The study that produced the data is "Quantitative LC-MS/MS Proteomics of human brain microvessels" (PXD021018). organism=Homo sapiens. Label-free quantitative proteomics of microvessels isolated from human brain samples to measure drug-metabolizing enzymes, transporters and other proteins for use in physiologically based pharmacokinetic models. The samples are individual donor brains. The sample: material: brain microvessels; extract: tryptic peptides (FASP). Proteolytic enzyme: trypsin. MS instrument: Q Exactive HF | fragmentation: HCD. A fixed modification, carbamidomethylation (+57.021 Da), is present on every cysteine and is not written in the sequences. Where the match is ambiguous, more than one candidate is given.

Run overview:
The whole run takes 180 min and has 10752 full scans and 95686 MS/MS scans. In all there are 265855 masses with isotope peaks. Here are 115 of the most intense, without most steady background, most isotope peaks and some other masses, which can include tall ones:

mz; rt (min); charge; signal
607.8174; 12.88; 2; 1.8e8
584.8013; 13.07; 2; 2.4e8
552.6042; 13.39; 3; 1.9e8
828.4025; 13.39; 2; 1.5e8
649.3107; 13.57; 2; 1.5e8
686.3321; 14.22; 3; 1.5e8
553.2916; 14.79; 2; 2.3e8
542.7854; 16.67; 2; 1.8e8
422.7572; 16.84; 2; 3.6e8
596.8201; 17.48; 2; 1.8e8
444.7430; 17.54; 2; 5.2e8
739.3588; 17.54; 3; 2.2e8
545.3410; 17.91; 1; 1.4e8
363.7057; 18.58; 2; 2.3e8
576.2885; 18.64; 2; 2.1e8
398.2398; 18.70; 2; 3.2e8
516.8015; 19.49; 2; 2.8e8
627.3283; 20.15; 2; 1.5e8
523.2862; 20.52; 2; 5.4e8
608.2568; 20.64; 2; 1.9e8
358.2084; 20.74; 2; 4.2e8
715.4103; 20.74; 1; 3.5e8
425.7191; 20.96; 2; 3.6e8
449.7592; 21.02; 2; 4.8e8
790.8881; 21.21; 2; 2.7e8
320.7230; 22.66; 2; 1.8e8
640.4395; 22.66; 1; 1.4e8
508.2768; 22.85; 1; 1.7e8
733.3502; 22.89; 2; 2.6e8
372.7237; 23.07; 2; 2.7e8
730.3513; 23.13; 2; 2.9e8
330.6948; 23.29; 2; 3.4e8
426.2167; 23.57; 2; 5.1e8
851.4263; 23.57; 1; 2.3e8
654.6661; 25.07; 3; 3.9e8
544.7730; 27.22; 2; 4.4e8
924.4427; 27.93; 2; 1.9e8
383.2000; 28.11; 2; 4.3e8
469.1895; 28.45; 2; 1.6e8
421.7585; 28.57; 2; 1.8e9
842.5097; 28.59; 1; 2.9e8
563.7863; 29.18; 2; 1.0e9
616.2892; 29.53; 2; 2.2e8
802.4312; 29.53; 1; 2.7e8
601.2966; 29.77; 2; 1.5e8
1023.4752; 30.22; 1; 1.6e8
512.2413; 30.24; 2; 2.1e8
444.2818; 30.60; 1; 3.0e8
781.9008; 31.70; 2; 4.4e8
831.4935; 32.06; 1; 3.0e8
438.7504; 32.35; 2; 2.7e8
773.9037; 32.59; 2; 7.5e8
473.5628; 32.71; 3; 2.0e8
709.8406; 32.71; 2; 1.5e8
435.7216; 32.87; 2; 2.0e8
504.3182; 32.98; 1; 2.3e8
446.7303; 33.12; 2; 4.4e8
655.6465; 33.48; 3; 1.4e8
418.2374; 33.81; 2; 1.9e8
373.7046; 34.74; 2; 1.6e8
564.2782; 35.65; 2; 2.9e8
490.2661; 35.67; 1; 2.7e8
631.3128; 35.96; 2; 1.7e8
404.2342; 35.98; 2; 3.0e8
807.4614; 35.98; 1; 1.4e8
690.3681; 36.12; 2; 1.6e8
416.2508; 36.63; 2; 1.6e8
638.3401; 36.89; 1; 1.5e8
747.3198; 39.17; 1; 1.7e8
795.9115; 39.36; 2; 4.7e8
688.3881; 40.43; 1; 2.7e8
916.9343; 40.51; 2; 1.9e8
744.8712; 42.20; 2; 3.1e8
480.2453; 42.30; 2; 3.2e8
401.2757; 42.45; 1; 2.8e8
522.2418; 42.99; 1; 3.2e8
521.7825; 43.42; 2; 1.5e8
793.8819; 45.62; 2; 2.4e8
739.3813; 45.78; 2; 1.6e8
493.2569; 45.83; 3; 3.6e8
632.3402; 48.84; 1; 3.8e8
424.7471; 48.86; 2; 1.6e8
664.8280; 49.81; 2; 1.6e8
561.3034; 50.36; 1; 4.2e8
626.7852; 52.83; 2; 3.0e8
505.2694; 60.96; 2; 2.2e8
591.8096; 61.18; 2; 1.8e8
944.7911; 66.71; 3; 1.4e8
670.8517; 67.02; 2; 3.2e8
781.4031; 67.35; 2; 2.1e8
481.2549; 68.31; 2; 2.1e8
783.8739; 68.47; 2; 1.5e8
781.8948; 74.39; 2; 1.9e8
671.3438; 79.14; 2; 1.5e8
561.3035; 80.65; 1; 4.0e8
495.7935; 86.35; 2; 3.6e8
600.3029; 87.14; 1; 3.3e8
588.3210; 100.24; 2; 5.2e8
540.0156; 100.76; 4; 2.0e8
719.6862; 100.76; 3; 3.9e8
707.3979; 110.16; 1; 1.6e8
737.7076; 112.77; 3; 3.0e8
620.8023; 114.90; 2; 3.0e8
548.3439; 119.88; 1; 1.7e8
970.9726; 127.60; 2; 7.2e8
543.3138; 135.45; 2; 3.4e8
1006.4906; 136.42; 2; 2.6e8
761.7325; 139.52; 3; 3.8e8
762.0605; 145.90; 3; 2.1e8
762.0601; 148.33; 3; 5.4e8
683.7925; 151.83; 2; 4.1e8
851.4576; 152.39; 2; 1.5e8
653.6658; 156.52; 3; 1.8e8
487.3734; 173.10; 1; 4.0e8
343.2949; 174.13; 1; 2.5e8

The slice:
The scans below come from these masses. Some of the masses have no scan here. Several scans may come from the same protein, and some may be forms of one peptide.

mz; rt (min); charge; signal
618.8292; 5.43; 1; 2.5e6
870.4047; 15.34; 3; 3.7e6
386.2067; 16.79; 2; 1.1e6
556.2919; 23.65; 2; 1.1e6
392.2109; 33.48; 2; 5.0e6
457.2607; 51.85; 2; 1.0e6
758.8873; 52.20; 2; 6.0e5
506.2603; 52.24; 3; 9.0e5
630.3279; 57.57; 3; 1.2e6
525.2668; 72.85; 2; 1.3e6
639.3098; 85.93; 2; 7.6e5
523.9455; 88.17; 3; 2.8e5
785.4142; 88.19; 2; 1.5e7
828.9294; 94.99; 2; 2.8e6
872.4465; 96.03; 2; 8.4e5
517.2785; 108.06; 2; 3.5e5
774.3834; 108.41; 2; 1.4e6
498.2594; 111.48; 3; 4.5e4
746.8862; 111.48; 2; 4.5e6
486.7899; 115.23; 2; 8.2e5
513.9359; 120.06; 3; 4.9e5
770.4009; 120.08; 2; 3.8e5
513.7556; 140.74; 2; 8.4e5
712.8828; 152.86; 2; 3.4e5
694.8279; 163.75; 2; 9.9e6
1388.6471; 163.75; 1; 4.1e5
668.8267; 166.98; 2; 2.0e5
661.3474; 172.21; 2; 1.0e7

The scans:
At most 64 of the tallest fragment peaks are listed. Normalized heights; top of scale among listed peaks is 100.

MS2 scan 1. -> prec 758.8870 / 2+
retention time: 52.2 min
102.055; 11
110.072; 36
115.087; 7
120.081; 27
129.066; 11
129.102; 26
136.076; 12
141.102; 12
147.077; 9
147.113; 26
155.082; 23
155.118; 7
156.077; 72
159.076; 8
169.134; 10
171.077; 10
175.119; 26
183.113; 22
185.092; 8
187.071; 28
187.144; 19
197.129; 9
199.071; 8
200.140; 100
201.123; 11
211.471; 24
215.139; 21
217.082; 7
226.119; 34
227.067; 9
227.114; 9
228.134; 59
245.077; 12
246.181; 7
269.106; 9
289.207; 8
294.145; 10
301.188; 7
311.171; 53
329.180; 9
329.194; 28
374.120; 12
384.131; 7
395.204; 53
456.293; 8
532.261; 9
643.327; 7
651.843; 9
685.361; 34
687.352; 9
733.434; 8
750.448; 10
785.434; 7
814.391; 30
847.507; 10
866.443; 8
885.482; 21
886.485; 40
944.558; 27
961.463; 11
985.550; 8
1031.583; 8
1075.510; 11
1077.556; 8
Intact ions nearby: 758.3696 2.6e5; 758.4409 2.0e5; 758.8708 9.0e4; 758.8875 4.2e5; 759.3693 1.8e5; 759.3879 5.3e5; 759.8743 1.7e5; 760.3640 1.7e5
Fragment assignments: 156.08 [y1 +H], 227.11 [y2 +A], 395.20 [y4 +PA], 532.26 [y5 +H], 814.39 [y8 +GPQ], 961.46 [y9 +F], 1075.51 [y10 +N], 228.13 [b2 +NI], 329.18 [b3 +T], 311.17 [b3-H2O], 685.36 [b6-H2O], 200.14 [a2], 301.19 [a3], 155.08 [GP internal], 187.14 [IT-CO internal], 197.13 [IT-H2O internal], 215.14 [IT internal], 226.12 [PQ internal], 110.07 [imm. H], 120.08 [imm. F]
Plausible peptides:
#1 NITLNFGPQHPAAH - confident, 99%

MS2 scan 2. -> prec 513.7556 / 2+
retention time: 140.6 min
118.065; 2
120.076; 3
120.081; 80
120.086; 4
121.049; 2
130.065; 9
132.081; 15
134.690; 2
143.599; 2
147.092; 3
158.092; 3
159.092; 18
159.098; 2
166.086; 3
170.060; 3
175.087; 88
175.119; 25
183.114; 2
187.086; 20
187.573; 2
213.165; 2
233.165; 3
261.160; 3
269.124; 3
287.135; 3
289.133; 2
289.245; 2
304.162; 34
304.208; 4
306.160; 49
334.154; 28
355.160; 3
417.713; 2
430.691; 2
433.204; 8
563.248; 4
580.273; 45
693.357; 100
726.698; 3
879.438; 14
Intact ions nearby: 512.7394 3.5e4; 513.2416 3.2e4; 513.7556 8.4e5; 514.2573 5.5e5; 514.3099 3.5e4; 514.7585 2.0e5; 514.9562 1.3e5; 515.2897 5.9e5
Fragment assignments: 175.12 [y1 +R], 304.16 [y2 +E], 433.20 [y3 +E], 580.27 [y4 +F], 693.36 [y5 +L], 879.44 [y6 +W], 334.15 [b2 +FW], 158.09 [y1-NH3], 287.14 [y2-NH3], 563.25 [y4-NH3], 306.16 [a2], 233.17 [LF-CO internal], 261.16 [LF internal], 120.08 [imm. F], 159.09 [imm. W]
Plausible peptides:
#1 FWLFEER - confident, 99%

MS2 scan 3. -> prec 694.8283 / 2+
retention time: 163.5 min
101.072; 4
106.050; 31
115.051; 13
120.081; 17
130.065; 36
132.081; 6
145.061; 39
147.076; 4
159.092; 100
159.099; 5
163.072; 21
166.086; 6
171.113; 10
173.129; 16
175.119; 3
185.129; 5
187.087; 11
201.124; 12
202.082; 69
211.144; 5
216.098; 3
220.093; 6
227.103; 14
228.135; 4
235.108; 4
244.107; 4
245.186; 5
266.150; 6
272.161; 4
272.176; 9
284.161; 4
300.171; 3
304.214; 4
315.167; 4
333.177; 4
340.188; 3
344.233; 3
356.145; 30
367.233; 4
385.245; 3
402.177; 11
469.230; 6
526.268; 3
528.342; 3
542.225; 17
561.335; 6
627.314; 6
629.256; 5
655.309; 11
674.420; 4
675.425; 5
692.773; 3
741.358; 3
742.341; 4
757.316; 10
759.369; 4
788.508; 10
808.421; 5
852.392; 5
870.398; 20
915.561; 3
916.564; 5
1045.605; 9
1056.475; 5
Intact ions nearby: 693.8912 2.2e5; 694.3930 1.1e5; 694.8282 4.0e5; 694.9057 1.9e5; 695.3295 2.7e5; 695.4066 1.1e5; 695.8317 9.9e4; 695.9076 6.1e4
Fragment assignments: 106.05 [y1 +S], 163.07 [y2 +G], 220.09 [y3 +G], 333.18 [y4 +L], 211.14 [b2 +LP], 340.19 [b3 +E], 469.23 [b4 +E], 655.31 [b5 +W], 742.34 [b6 +S], 870.40 [b7 +Q], 1056.48 [b8 +W], 145.06 [y2-H2O], 202.08 [y3-H2O], 315.17 [y4-H2O], 852.39 [b7-H2O], 627.31 [a5], 115.05 [GG internal], 171.11 [LG internal], 216.10 [SQ internal], 227.10 [PE internal], 228.14 [LGG internal], 272.18 [WL-CO internal], 300.17 [WL internal], 356.15 [PEE internal], 402.18 [WSQ internal], 542.23 [PEEW internal], 629.26 [PEEWS internal], 757.32 [PEEWSQ internal], 101.07 [imm. Q], 159.09 [imm. W]
Plausible peptides:
#1 LPEEWSQWLGGS - confident, 99%

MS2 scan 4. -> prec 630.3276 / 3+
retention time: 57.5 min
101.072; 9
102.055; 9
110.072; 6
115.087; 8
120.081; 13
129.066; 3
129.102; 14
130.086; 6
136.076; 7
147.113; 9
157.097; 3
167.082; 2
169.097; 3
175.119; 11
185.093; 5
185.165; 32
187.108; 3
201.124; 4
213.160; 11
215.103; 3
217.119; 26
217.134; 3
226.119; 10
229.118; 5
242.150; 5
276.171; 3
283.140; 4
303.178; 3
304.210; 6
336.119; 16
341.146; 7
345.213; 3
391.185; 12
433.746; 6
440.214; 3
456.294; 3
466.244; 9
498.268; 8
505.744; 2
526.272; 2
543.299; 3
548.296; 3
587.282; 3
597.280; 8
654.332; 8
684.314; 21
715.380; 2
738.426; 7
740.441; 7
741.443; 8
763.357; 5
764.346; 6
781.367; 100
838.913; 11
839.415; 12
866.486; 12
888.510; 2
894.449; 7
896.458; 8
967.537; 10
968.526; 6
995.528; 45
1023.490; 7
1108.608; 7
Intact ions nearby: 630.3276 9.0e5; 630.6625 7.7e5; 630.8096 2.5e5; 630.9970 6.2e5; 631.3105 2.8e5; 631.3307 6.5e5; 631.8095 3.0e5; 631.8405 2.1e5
Fragment assignments: 175.12 [y1 +R], 303.18 [y2 +Q], 466.24 [y3 +Y], 597.28 [y4 +M], 684.31 [y5 +S], 781.37 [y6 +P], 391.19 [y6 2+], 894.45 [y7 +L], 1023.49 [y8 +E], 838.91 [y14 2+], 213.16 [b2 +VL], 456.29 [b4 +SR], 738.43 [b7 +PNA], 866.49 [b8 +Q], 433.75 [b8 2+], 995.53 [b9 +E], 498.27 [b9 2+], 1108.61 [b10 +L], 763.36 [y6-H2O], 764.35 [y6-NH3], 185.17 [a2], 967.54 [a9], 157.10 [PS-CO internal], 167.08 [PS-H2O internal], 185.09 [PS internal], 201.12 [LS internal], 283.14 [PNA internal], 101.07 [imm. Q], 102.06 [imm. E], 136.08 [imm. Y], 839.42 [y14 2+ iso1]
Plausible peptides:
#1 VLSRPNAQELPSMYQR - confident, 99%

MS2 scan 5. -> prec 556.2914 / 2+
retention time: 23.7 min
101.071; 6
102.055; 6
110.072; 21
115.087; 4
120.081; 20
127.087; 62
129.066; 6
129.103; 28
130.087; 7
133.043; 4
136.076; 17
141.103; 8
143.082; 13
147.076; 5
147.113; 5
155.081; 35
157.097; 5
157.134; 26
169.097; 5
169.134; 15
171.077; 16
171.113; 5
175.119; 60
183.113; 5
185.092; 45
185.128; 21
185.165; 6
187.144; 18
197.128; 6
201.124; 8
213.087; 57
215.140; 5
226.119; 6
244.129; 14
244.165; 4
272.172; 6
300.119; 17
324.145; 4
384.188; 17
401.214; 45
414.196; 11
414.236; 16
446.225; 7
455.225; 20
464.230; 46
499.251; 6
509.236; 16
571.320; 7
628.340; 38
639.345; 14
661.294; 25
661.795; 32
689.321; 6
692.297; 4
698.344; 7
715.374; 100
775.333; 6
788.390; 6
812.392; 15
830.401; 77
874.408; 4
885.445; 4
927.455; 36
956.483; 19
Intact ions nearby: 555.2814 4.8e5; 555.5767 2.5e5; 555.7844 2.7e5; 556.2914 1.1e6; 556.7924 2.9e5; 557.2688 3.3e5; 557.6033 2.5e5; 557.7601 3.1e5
Fragment assignments: 175.12 [y1 +R], 401.21 [y3 +PE], 571.32 [y5 +GL], 628.34 [y6 +G], 715.37 [y7 +S], 830.40 [y8 +D], 927.46 [y9 +P], 464.23 [y9 2+], 185.13 [b2 +IA], 384.19 [y3-NH3], 698.34 [y7-NH3], 812.39 [y8-H2O], 455.23 [y9-H2O 2+], 157.13 [a2], 141.10 [AP-CO internal], 169.10 [AP internal], 171.11 [GL internal], 185.09 [PD-CO internal], 213.09 [PD internal], 300.12 [PDS internal], 102.06 [imm. E]
Plausible peptides:
#1 IAPDSGGLPER - confident, 99%

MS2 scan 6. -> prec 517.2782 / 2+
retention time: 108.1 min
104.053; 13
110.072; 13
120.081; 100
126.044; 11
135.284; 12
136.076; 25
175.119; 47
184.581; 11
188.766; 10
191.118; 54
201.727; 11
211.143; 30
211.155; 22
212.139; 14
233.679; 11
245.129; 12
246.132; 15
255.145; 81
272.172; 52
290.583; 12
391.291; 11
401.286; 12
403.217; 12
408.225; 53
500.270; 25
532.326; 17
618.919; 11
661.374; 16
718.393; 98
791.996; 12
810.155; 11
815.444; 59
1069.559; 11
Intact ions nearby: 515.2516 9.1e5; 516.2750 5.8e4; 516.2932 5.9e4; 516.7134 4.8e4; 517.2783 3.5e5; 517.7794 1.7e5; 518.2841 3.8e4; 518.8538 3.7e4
Fragment assignments: 175.12 [y1 +R], 401.29 [y3 +LL], 532.33 [y4 +M], 661.37 [y5 +E], 718.39 [y6 +G], 815.44 [y7 +P], 408.23 [y7 2+], 191.12 [a2], 245.13 [FP internal], 104.05 [imm. M], 120.08 [imm. F]
Plausible peptides:
#1 AFPGEMLLR - confident, 99%

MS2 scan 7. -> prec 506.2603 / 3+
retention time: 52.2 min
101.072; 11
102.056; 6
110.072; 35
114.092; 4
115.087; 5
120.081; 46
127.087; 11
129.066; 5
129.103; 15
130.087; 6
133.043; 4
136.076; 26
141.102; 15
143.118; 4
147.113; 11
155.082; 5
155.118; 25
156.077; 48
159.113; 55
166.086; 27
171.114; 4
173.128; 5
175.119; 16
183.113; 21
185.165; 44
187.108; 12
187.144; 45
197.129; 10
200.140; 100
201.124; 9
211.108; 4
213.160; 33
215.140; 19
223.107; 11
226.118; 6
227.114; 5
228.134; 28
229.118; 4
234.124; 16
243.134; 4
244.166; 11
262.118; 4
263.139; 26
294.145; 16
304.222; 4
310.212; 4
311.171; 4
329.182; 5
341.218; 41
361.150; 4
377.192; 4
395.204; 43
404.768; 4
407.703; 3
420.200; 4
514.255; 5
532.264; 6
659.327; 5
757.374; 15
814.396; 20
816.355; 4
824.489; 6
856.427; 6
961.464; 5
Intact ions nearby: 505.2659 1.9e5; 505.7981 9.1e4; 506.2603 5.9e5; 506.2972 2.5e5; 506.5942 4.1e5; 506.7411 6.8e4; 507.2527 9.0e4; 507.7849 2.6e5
The same neutral mass as scan 1, in a different charge state and at about the same time. Shared peaks include scan 1's b2, b3, y1, y2, y4, y5, y8 and y9.
Fragment assignments: 156.08 [y1 +H], 227.11 [y2 +A], 395.20 [y4 +PA], 532.26 [y5 +H], 757.37 [y7 +PQ], 814.40 [y8 +G], 407.70 [y8 2+], 961.46 [y9 +F], 228.13 [b2 +NI], 329.18 [b3 +T], 377.19 [y4-H2O], 211.11 [b2-NH3], 311.17 [b3-H2O], 200.14 [a2], 420.20 [GPQH internal], 101.07 [imm. Q], 110.07 [imm. H], 120.08 [imm. F]
Plausible peptides:
#1 NITLNFGPQHPAAH - confident, 99%

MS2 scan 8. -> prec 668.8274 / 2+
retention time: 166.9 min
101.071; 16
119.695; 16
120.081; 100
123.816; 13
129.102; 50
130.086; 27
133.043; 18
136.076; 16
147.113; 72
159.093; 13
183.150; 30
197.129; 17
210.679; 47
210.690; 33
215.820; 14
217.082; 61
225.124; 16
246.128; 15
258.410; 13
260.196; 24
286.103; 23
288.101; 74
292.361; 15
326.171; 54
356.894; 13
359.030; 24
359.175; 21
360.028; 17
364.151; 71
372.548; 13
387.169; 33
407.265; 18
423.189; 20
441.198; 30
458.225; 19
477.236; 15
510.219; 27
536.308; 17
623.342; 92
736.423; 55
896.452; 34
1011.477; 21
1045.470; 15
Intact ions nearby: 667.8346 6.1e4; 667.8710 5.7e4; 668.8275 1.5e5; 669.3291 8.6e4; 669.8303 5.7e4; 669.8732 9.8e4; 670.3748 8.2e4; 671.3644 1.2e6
Fragment assignments: 147.11 [y1 +K], 260.20 [y2 +L], 407.27 [y3 +F], 536.31 [y4 +E], 623.34 [y5 +S], 736.42 [y6 +I], 896.45 [y7 +C], 1011.48 [y8 +D], 225.12 [b2 +(pyro)-QL], 326.17 [b3 +T], 441.20 [b4 +D], 129.10 [y1-H2O], 130.09 [y1-NH3], 423.19 [b4-H2O], 197.13 [a2], 217.08 [TD internal], 364.15 [SEF internal], 477.24 [ISEF internal], 101.07 [imm. Q], 120.08 [imm. F], 133.04 [imm. C(cam)]
Plausible peptides:
#1 (pyro)-QLTDCISEFLK - confident, 99%

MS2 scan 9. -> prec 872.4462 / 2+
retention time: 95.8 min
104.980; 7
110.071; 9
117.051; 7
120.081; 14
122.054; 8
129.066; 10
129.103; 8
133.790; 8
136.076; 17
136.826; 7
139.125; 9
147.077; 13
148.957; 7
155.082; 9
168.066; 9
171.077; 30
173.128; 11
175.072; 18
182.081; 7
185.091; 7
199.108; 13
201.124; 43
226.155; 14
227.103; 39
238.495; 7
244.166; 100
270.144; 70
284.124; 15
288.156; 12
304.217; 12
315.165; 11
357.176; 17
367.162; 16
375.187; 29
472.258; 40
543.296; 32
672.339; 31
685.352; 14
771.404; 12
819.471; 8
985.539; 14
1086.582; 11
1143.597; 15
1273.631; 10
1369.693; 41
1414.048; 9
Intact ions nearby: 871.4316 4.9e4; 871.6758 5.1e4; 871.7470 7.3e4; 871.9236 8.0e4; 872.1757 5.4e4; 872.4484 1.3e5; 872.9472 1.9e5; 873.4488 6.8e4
Fragment assignments: 244.17 [y2 +PK], 472.26 [y4 +PM], 543.30 [y5 +A], 672.34 [y6 +E], 771.40 [y7 +V], 985.54 [y9 +LT], 1086.58 [y10 +T], 685.35 [y13 2+ +PEG], 175.07 [b2 +SS], 288.16 [b3 +L], 375.19 [b4 +S], 1369.69 [b14], 129.10 [y1-H2O], 226.16 [y2-H2O], 270.14 [b3-H2O], 357.18 [b4-H2O], 147.08 [a2], 173.13 [SL-CO internal], 185.09 [SP internal], 199.11 [PE-CO internal], 201.12 [SL internal], 227.10 [PE internal], 284.12 [PEG internal]
Plausible peptides:
#1 SSLSPEGTLTVEAPMPK - confident, 99%

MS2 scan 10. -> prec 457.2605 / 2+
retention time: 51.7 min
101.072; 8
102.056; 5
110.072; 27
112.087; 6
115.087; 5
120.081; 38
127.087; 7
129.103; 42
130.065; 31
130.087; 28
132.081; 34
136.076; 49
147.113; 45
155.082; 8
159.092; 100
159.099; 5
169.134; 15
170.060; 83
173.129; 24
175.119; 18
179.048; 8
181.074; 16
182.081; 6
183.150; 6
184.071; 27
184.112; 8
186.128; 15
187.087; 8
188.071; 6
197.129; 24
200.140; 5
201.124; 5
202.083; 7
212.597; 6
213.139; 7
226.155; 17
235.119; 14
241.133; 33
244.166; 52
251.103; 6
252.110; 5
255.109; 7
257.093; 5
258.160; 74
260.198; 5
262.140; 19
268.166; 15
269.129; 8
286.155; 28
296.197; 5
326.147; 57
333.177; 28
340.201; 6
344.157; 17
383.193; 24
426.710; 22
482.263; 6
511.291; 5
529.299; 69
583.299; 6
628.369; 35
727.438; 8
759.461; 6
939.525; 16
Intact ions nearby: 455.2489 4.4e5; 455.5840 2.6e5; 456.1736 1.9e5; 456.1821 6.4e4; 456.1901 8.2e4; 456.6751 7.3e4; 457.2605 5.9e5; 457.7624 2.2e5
Fragment assignments: 147.11 [y1 +K], 262.14 [y2 +D], 333.18 [y3 +A], 529.30 [y5 +PV], 628.37 [y6 +V], 727.44 [y7 +V], 286.16 [b2 +WV], 129.10 [y1-H2O], 130.09 [y1-NH3], 511.29 [y5-H2O], 258.16 [a2], 268.17 [PVA internal], 296.20 [VVP internal], 383.19 [PVAD internal], 159.09 [imm. W]
Plausible peptides:
#1 WVVPVADK - confident, 99%

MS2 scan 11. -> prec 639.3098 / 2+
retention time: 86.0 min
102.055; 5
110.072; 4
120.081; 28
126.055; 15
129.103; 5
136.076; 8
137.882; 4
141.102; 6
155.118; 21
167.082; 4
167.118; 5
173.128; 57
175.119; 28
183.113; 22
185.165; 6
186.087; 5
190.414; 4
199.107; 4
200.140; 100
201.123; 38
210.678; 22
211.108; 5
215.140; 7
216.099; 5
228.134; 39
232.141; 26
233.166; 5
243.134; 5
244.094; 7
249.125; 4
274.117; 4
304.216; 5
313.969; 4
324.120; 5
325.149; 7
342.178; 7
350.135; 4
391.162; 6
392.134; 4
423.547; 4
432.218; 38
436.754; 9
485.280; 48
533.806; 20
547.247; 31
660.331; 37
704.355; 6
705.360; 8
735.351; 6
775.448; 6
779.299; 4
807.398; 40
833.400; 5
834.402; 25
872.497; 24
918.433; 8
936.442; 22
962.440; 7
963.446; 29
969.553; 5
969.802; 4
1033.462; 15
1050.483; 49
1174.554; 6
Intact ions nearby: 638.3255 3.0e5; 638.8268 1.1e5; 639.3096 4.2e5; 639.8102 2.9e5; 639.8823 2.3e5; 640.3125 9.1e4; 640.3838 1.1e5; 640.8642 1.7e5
Fragment assignments: 175.12 [y1 +R], 232.14 [y2 +G], 432.22 [y4 +AE], 547.25 [y5 +D], 660.33 [y6 +L], 807.40 [y7 +F], 936.44 [y8 +E], 1050.48 [y9 +N], 228.13 [b2 +NL], 342.18 [b3 +N], 918.43 [y8-H2O], 1033.46 [y9-NH3], 211.11 [b2-NH3], 325.15 [b3-NH3], 200.14 [a2], 216.10 [NE-CO internal], 244.09 [NE internal], 391.16 [NEF internal], 102.06 [imm. E], 120.08 [imm. F]
Plausible peptides:
#1 NLNEFLDAEGR - confident, 99%

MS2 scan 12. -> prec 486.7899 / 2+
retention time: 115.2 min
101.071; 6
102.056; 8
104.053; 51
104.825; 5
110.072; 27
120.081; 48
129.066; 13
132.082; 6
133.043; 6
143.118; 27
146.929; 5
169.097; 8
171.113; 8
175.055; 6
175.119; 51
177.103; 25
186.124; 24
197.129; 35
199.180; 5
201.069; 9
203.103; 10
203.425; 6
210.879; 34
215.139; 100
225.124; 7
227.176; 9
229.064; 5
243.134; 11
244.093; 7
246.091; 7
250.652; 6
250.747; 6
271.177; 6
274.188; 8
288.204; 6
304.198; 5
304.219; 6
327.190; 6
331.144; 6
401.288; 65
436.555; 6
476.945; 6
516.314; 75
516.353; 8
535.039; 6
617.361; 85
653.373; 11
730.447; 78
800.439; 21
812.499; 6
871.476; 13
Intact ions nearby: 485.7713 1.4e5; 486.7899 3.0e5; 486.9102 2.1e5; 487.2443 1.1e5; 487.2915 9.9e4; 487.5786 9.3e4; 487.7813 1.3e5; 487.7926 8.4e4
Fragment assignments: 175.12 [y1 +R], 288.20 [y2 +L], 401.29 [y3 +L], 516.31 [y4 +D], 617.36 [y5 +T], 730.45 [y6 +I], 243.13 [b2 +EI], 271.18 [y2-NH3], 225.12 [b2-H2O], 102.06 [a1], 215.14 [a2], 199.18 [II-CO internal], 227.18 [II internal]
Plausible peptides:
#1 EIITDLLR - confident, 99%

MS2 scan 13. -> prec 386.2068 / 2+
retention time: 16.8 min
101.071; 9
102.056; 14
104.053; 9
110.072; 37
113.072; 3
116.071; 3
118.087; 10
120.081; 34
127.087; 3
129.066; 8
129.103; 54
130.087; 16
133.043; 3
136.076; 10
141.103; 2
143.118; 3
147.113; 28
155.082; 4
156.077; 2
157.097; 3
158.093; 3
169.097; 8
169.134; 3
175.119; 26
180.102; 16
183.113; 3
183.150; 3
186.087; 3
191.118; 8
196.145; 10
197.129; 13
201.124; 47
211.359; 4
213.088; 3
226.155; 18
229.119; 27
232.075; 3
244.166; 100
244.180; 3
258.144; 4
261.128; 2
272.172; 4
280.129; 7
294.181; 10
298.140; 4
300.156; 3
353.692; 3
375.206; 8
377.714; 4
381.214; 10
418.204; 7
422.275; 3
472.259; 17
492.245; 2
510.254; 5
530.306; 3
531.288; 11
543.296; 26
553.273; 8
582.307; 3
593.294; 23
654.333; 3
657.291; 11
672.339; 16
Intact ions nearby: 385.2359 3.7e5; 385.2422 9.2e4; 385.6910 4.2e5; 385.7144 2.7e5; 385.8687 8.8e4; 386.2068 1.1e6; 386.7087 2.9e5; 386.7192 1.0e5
Compared with scan 9, the neutral mass is about 972.48 Da lighter. Recurring here: scan 9's y2, y4, y5 and y6.
Fragment assignments: 147.11 [y1 +K], 244.17 [y2 +P], 375.21 [y3 +M], 472.26 [y4 +P], 543.30 [y5 +A], 672.34 [y6 +E], 229.12 [b2 +VE], 300.16 [b3 +A], 129.10 [y1-H2O], 130.09 [y1-NH3], 226.16 [y2-H2O], 654.33 [y6-H2O], 201.12 [a2], 280.13 [EAP-H2O internal], 298.14 [EAP internal], 102.06 [imm. E], 104.05 [imm. M]
Plausible peptides:
#1 VEAPMPK - confident, 99%

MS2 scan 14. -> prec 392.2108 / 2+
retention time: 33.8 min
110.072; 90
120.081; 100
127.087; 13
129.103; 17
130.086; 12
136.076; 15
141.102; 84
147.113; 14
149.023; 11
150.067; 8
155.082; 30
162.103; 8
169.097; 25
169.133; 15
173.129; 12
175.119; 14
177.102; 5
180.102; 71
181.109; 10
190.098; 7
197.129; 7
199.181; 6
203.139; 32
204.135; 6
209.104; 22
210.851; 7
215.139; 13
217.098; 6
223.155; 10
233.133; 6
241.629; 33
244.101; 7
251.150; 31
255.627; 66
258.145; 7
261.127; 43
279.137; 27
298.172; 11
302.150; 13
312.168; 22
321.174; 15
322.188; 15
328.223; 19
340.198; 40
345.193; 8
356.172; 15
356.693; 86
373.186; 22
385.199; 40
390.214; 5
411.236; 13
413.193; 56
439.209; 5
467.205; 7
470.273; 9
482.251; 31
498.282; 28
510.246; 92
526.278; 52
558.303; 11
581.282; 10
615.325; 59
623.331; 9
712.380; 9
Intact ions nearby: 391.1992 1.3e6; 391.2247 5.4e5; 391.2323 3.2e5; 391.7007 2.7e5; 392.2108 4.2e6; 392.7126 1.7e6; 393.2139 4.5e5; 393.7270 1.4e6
Fragment assignments: 203.14 [y2 +LA], 340.20 [y3 +H], 411.24 [y4 +A], 558.30 [y5 +F], 615.33 [y6 +G], 712.38 [y7 +P], 356.69 [y7 2+], 169.10 [b2 +AP], 373.19 [b4 +GF], 581.28 [b6 +AH], 322.19 [y3-H2O], 141.10 [a2], 345.19 [a4], 302.15 [PGF internal], 356.17 [FAH internal], 413.19 [GFAH internal], 510.25 [PGFAH internal], 623.33 [PGFAHL internal], 110.07 [imm. H], 120.08 [imm. F]
Plausible peptides:
#1 APGFAHLA - confident, 99%

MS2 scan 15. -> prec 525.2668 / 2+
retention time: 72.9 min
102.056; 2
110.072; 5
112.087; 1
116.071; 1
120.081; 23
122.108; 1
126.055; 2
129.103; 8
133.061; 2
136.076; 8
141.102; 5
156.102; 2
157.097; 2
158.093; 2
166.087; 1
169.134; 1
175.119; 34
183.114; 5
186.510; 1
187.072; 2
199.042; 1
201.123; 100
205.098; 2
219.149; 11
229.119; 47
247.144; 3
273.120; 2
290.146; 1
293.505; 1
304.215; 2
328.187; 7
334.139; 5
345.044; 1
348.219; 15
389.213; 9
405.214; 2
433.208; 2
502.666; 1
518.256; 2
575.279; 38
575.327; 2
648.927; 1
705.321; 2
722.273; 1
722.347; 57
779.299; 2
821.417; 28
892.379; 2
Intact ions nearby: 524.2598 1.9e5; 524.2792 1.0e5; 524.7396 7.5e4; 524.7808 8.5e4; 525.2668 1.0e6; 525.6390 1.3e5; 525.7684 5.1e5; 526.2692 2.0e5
Fragment assignments: 175.12 [y1 +R], 290.15 [y2 +D], 389.21 [y3 +V], 518.26 [y4 +E], 575.28 [y5 +G], 722.35 [y6 +F], 821.42 [y7 +V], 229.12 [b2 +DI], 328.19 [b3 +V], 158.09 [y1-NH3], 273.12 [y2-NH3], 705.32 [y6-NH3], 201.12 [a2], 187.07 [GE internal], 205.10 [FG internal], 219.15 [VF-CO internal], 247.14 [VF internal], 334.14 [FGE internal], 433.21 [VFGE internal], 102.06 [imm. E], 112.09 [imm. R-NH3], 120.08 [imm. F]
Plausible peptides:
#1 DIVFGEVDR - confident, 99%

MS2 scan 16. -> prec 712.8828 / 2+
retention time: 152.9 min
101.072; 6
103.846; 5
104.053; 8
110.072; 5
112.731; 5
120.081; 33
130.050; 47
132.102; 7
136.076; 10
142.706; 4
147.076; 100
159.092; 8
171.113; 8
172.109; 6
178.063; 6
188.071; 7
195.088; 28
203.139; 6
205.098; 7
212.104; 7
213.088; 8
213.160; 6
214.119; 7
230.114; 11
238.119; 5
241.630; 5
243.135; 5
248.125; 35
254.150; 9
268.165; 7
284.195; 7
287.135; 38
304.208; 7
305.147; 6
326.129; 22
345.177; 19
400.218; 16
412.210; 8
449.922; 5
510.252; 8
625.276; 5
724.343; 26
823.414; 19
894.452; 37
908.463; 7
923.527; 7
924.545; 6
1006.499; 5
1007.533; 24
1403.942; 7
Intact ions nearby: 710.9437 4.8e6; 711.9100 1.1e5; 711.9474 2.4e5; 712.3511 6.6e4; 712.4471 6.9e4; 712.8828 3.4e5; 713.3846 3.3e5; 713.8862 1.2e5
Fragment assignments: 147.08 [y1 +Q], 248.13 [y2 +T], 305.15 [y3 +G], 195.09 [b2 +GH], 326.13 [b3 +M], 510.25 [b5 +LA], 625.28 [b6 +D], 724.34 [b7 +V], 823.41 [b8 +V], 412.21 [b8 2+], 894.45 [b9 +A], 1007.53 [b10 +I], 130.05 [y1-NH3], 230.11 [y2-H2O], 287.14 [y3-H2O], 400.22 [y4-H2O], 171.11 [VA internal], 284.20 [VAI internal], 101.07 [imm. Q], 104.05 [imm. M], 110.07 [imm. H]
Plausible peptides:
#1 GHMLADVVAIIGTQ - confident, 99%

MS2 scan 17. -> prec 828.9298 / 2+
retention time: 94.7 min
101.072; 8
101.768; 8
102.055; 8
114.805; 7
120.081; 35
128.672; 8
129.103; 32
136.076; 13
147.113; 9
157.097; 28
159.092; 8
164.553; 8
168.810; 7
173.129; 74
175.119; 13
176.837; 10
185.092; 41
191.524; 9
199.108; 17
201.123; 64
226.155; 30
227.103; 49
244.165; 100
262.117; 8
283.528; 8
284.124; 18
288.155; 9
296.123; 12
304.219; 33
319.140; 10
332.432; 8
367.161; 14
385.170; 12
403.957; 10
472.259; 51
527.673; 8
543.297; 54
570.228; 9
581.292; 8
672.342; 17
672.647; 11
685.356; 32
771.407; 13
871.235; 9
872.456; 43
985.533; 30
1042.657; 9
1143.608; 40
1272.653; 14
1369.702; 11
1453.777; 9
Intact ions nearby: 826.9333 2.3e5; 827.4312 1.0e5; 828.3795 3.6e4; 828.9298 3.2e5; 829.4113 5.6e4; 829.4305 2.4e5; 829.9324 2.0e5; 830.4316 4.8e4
Compared with scan 9, the neutral mass is about 87.03 Da lighter. The peaks in common include that scan's y2, y4, y5, y6, y7 and y13 2+. Shifted by that mass: scan 9's b3 to 201.12 (b2 here), b4 to 288.16 (b3 here).
Fragment assignments: 147.11 [y1 +K], 244.17 [y2 +P], 472.26 [y4 +PM], 543.30 [y5 +A], 672.34 [y6 +E], 771.41 [y7 +V], 872.46 [y8 +T], 1143.61 [y11 +GTL], 1272.65 [y12 +E], 1369.70 [y13 +P], 685.36 [y13 2+], 201.12 [b2 +SL], 288.16 [b3 +S], 129.10 [y1-H2O], 226.16 [y2-H2O], 173.13 [a2], 157.10 [SP-CO internal], 185.09 [SP internal], 199.11 [PE-CO internal], 227.10 [PE internal], 284.12 [PEG internal], 385.17 [PEGT internal], 102.06 [imm. E]
Plausible peptides:
#1 SLSPEGTLTVEAPMPK - confident, 99%

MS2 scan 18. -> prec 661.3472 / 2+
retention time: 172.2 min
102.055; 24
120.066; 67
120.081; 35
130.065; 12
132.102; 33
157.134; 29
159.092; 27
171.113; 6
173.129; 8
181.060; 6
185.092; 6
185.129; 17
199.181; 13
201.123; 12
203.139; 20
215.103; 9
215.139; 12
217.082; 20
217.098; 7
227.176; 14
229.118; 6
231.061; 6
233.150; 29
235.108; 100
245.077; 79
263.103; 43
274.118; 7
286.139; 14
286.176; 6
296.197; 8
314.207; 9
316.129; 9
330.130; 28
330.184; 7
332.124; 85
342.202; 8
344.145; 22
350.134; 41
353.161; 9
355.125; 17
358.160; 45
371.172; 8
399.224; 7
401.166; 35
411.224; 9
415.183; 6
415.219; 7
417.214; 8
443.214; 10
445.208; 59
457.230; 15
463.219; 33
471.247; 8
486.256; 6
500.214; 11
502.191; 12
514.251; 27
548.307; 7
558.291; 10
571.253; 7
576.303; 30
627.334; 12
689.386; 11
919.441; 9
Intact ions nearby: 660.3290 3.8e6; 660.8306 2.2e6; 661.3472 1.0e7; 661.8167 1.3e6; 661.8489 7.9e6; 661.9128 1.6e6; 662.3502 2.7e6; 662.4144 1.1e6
Fragment assignments: 120.07 [y1 +T], 233.15 [y2 +I], 263.10 [b2 +DF], 350.13 [b3 +S], 463.22 [b4 +L], 576.30 [b5 +I], 689.39 [b6 +L], 919.44 [b8 +DD], 102.06 [y1-H2O], 215.14 [y2-H2O], 286.18 [y3-H2O], 332.12 [b3-H2O], 445.21 [b4-H2O], 558.29 [b5-H2O], 235.11 [a2], 548.31 [a5], 157.13 [AI-CO internal], 171.11 [VA internal], 173.13 [SL-CO internal], 185.13 [AI internal], 199.18 [LI-CO internal], 201.12 [SL internal], 215.10 [DV internal], 227.18 [LI internal], 229.12 [LD internal], 231.06 [DD internal], 286.14 [DVA internal], 296.20 [SLI-H2O internal], 314.21 [SLI internal], 330.13 [DDV internal], 342.20 [ILD internal], 344.15 [LDD internal], 399.22 [DVAI internal], 401.17 [DDVA internal], 443.21 [LDDV internal], 457.23 [ILDD internal], 120.08 [imm. F]
Plausible peptides:
#1 DFSLILDDVAIT - confident, 99%

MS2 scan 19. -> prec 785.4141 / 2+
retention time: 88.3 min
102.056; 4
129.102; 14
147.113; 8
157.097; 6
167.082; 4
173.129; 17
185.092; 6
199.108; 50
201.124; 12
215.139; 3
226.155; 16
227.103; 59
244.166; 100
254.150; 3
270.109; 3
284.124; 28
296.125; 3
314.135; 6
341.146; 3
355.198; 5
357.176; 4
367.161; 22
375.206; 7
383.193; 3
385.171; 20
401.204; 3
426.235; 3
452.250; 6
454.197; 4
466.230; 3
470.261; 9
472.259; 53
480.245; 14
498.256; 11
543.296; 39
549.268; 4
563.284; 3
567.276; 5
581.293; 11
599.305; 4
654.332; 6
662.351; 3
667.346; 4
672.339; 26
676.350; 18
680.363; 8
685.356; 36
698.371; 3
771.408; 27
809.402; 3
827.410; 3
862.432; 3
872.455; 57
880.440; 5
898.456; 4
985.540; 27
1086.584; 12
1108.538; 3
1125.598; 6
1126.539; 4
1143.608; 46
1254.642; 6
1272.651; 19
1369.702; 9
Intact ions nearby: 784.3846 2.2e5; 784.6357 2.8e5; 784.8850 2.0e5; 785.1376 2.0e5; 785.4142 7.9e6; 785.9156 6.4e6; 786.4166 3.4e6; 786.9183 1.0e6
Relative to scan 17, the neutral mass is about 87.03 Da lighter. Recurring here: scan 17's y5, y6, y7, y8, y11, y12, y13 and y13 2+. Moved by the same mass: that scan's b3 to 201.12 (b2 here).
Fragment assignments: 147.11 [y1 +K], 244.17 [y2 +P], 375.21 [y3 +M], 472.26 [y4 +P], 543.30 [y5 +A], 672.34 [y6 +E], 771.41 [y7 +V], 872.46 [y8 +T], 985.54 [y9 +L], 1086.58 [y10 +T], 1143.61 [y11 +G], 1272.65 [y12 +E], 1369.70 [y13 +P], 685.36 [y13 2+], 201.12 [b2 +LS], 698.37 [b7], 129.10 [y1-H2O], 226.16 [y2-H2O], 654.33 [y6-H2O], 1125.60 [y11-H2O], 1254.64 [y12-H2O], 676.35 [y13-H2O 2+], 466.23 [b5-H2O], 567.28 [b6-H2O], 680.36 [b7-H2O], 173.13 [a2], 157.10 [SP-CO internal], 167.08 [SP-H2O internal], 185.09 [SP internal], 199.11 [PE-CO internal], 215.14 [TL internal], 227.10 [PE internal], 284.12 [PEG internal], 296.13 [SPE-H2O internal], 314.14 [SPE internal], 385.17 [PEGT internal], 401.20 [EGTL internal], 498.26 [PEGTL internal], 599.31 [PEGTLT internal], 102.06 [imm. E]
Plausible peptides:
#1 LSPEGTLTVEAPMPK - confident, 99%

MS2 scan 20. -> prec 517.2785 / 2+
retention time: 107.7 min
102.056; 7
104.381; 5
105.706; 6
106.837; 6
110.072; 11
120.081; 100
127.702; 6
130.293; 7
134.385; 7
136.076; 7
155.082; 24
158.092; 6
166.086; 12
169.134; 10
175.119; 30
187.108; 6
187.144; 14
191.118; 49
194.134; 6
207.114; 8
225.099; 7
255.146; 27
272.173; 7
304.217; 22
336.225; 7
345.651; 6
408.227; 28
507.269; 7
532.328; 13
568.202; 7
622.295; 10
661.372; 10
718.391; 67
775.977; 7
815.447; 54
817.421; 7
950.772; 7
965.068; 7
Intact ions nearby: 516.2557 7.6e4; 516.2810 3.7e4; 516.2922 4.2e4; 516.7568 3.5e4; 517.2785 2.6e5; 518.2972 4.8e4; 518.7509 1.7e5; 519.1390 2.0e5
The same precursor as scan 6 and at about the same time. Recurring here: scan 6's y1, y4, y5, y6, y7 and y7 2+.
Fragment assignments: 175.12 [y1 +R], 532.33 [y4 +MLL], 661.37 [y5 +E], 718.39 [y6 +G], 815.45 [y7 +P], 408.23 [y7 2+], 158.09 [y1-NH3], 191.12 [a2], 155.08 [PG internal], 102.06 [imm. E], 120.08 [imm. F]
Plausible peptides:
#1 AFPGEMLLR - confident, 99%

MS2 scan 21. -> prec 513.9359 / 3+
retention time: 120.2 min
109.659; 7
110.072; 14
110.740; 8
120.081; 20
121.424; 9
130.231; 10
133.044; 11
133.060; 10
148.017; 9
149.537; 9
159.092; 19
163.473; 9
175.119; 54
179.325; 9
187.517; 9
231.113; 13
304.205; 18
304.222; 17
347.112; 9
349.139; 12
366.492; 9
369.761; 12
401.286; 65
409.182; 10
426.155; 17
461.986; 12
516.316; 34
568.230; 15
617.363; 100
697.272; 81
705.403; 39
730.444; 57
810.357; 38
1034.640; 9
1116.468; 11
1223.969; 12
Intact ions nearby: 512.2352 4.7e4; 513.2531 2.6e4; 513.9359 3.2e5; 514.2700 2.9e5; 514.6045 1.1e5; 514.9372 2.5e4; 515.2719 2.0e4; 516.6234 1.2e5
Against scan 12, this peptide measures about 567.22 Da heavier. The peaks in common include scan 12's y1, y3, y4, y5 and y6. Shifted by that mass: scan 12's b2 to 810.36 (b7 here).
Fragment assignments: 175.12 [y1 +R], 401.29 [y3 +LL], 516.32 [y4 +D], 617.36 [y5 +T], 730.44 [y6 +I], 426.16 [b3 +CQH], 568.23 [b5 +AA], 697.27 [b6 +E], 349.14 [b6 2+], 810.36 [b7 +I], 133.04 [a1], 409.18 [HAAE internal], 110.07 [imm. H]
Plausible peptides:
#1 CQHAAEIITDLLR - confident, 99%

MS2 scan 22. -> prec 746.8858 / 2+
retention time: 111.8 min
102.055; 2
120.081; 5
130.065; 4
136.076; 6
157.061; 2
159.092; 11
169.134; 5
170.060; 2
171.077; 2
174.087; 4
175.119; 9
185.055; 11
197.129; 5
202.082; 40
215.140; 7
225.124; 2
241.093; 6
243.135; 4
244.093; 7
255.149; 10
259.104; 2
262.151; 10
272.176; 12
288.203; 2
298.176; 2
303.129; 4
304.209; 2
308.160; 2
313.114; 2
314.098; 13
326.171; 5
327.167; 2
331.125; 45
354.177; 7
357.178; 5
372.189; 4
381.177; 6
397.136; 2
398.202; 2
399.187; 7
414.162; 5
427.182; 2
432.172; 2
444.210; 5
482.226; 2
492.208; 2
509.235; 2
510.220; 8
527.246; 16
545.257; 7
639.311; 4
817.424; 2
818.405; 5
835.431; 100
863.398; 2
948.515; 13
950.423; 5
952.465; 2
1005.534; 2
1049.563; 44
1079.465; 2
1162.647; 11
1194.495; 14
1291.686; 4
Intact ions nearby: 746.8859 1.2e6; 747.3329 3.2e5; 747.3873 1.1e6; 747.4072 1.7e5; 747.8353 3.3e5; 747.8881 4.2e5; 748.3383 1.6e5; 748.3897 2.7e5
Fragment assignments: 175.12 [y1 +R], 262.15 [y2 +S], 639.31 [y5 +TFE], 835.43 [y7 +PV], 948.52 [y8 +I], 1049.56 [y9 +T], 1162.65 [y10 +I], 1291.69 [y11 +E], 202.08 [b2 +SN], 331.13 [b3 +E], 444.21 [b4 +I], 545.26 [b5 +T], 817.42 [y7-H2O], 818.41 [y7-NH3], 185.06 [b2-NH3], 313.11 [b3-H2O], 314.10 [b3-NH3], 427.18 [b4-NH3], 527.25 [b5-H2O], 174.09 [a2], 303.13 [a3], 169.13 [PV-CO internal], 197.13 [PV internal], 215.14 [IT internal], 225.12 [EI-H2O internal], 243.14 [EI internal], 244.09 [NE internal], 298.18 [PVT internal], 357.18 [NEI internal], 102.06 [imm. E], 120.08 [imm. F]
Plausible peptides:
#1 SNEITIPVTFESR - confident, 99%

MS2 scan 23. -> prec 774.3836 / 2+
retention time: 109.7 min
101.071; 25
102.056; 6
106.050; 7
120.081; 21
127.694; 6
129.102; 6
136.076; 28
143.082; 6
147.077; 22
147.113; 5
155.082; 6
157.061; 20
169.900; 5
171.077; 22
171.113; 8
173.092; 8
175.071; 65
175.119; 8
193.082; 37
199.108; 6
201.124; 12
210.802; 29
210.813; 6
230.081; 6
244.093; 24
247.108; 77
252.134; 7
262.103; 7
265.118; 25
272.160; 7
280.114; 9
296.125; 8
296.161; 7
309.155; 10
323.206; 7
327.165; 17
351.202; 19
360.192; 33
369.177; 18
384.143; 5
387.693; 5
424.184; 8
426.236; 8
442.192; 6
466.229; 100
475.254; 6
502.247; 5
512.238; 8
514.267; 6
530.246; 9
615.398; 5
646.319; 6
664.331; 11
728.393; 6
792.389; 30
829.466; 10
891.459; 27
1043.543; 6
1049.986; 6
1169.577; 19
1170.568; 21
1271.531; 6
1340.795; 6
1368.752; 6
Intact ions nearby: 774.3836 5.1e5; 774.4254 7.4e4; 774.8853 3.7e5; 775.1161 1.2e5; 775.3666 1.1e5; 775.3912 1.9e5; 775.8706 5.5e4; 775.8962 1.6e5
Fragment assignments: 106.05 [y1 +S], 193.08 [y2 +S], 280.11 [y3 +S], 1170.57 [y12], 265.12 [b2 +YT], 475.25 [b4 +LP], 728.39 [b7 +PGV], 1169.58 [b11], 175.07 [y2-H2O], 262.10 [y3-H2O], 247.11 [b2-H2O], 360.19 [b3-H2O], 252.13 [PPG internal], 309.16 [PTQ-H2O internal], 327.17 [PTQ internal], 351.20 [PPGV internal], 369.18 [PGVD internal], 426.24 [PTQV internal], 442.19 [DPTQ internal], 466.23 [PPGVD internal], 101.07 [imm. Q], 136.08 [imm. Y]
Plausible peptides:
#1 YTLPPGVDPTQVSSS - confident, 99%

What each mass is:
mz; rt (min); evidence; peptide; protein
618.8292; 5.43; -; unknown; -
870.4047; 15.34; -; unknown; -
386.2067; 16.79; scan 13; VEAPMPK; HSPB1
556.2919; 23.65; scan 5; IAPDSGGLPER; FUBP1
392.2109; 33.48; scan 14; APGFAHLA; NDUFS2
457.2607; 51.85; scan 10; WVVPVADK; EPS15L1
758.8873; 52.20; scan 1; NITLNFGPQHPAAH; NDUFS2
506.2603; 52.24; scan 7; NITLNFGPQHPAAH; NDUFS2
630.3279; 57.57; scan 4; VLSRPNAQELPSMYQR; PHB2
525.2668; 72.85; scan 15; DIVFGEVDR; NDUFS2
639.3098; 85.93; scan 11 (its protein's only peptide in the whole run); NLNEFLDAEGR; PNMA8A (rests on one peptide)
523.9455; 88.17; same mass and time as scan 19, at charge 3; LSPEGTLTVEAPMPK; HSPB1
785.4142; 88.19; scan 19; LSPEGTLTVEAPMPK; HSPB1
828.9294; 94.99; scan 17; SLSPEGTLTVEAPMPK; HSPB1
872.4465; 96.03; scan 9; SSLSPEGTLTVEAPMPK; HSPB1
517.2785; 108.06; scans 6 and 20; AFPGEMLLR; SLC1A4
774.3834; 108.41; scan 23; YTLPPGVDPTQVSSS; HSPB1
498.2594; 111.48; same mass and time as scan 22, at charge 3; SNEITIPVTFESR; HSPB1
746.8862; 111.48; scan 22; SNEITIPVTFESR; HSPB1
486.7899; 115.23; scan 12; EIITDLLR; FUBP1
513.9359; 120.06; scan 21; CQHAAEIITDLLR; FUBP1
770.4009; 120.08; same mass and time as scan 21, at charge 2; CQHAAEIITDLLR; FUBP1
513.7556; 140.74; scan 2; FWLFEER; NDUFS2
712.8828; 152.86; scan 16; GHMLADVVAIIGTQ; NDUFS2
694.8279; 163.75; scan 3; LPEEWSQWLGGS; HSPB1
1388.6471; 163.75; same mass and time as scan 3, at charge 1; LPEEWSQWLGGS; HSPB1
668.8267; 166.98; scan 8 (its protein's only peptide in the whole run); (pyro)-QLTDCISEFLK; USP48 (rests on one peptide)
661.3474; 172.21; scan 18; DFSLILDDVAIT; PHB2

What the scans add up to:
- Scans 1, 2, 7, 14, 15 and 16: 5 peptides of NADH dehydrogenase [ubiquinone] iron-sulfur protein 2, mitochondrial (NDUFS2, O75306). These scans cover residues 79-92, 201-207, 426-433 and 441-463 of its 463 residues.
- Scans 3, 9, 13, 17, 19, 22 and 23: 7 peptides of Heat shock protein beta-1 (HSPB1, P04792). These scans cover residues 38-49, 142-171 and 176-188 of its 205 residues.
- Scans 4 and 18: 2 peptides of Prohibitin-2 (PHB2, Q99623). These scans cover residues 108-123 and 174-185 of its 299 residues.
- Scans 5, 12 and 21: 3 peptides of Far upstream element-binding protein 1 (FUBP1, Q96AE4). These scans cover residues 136-146 and 332-344 of its 644 residues.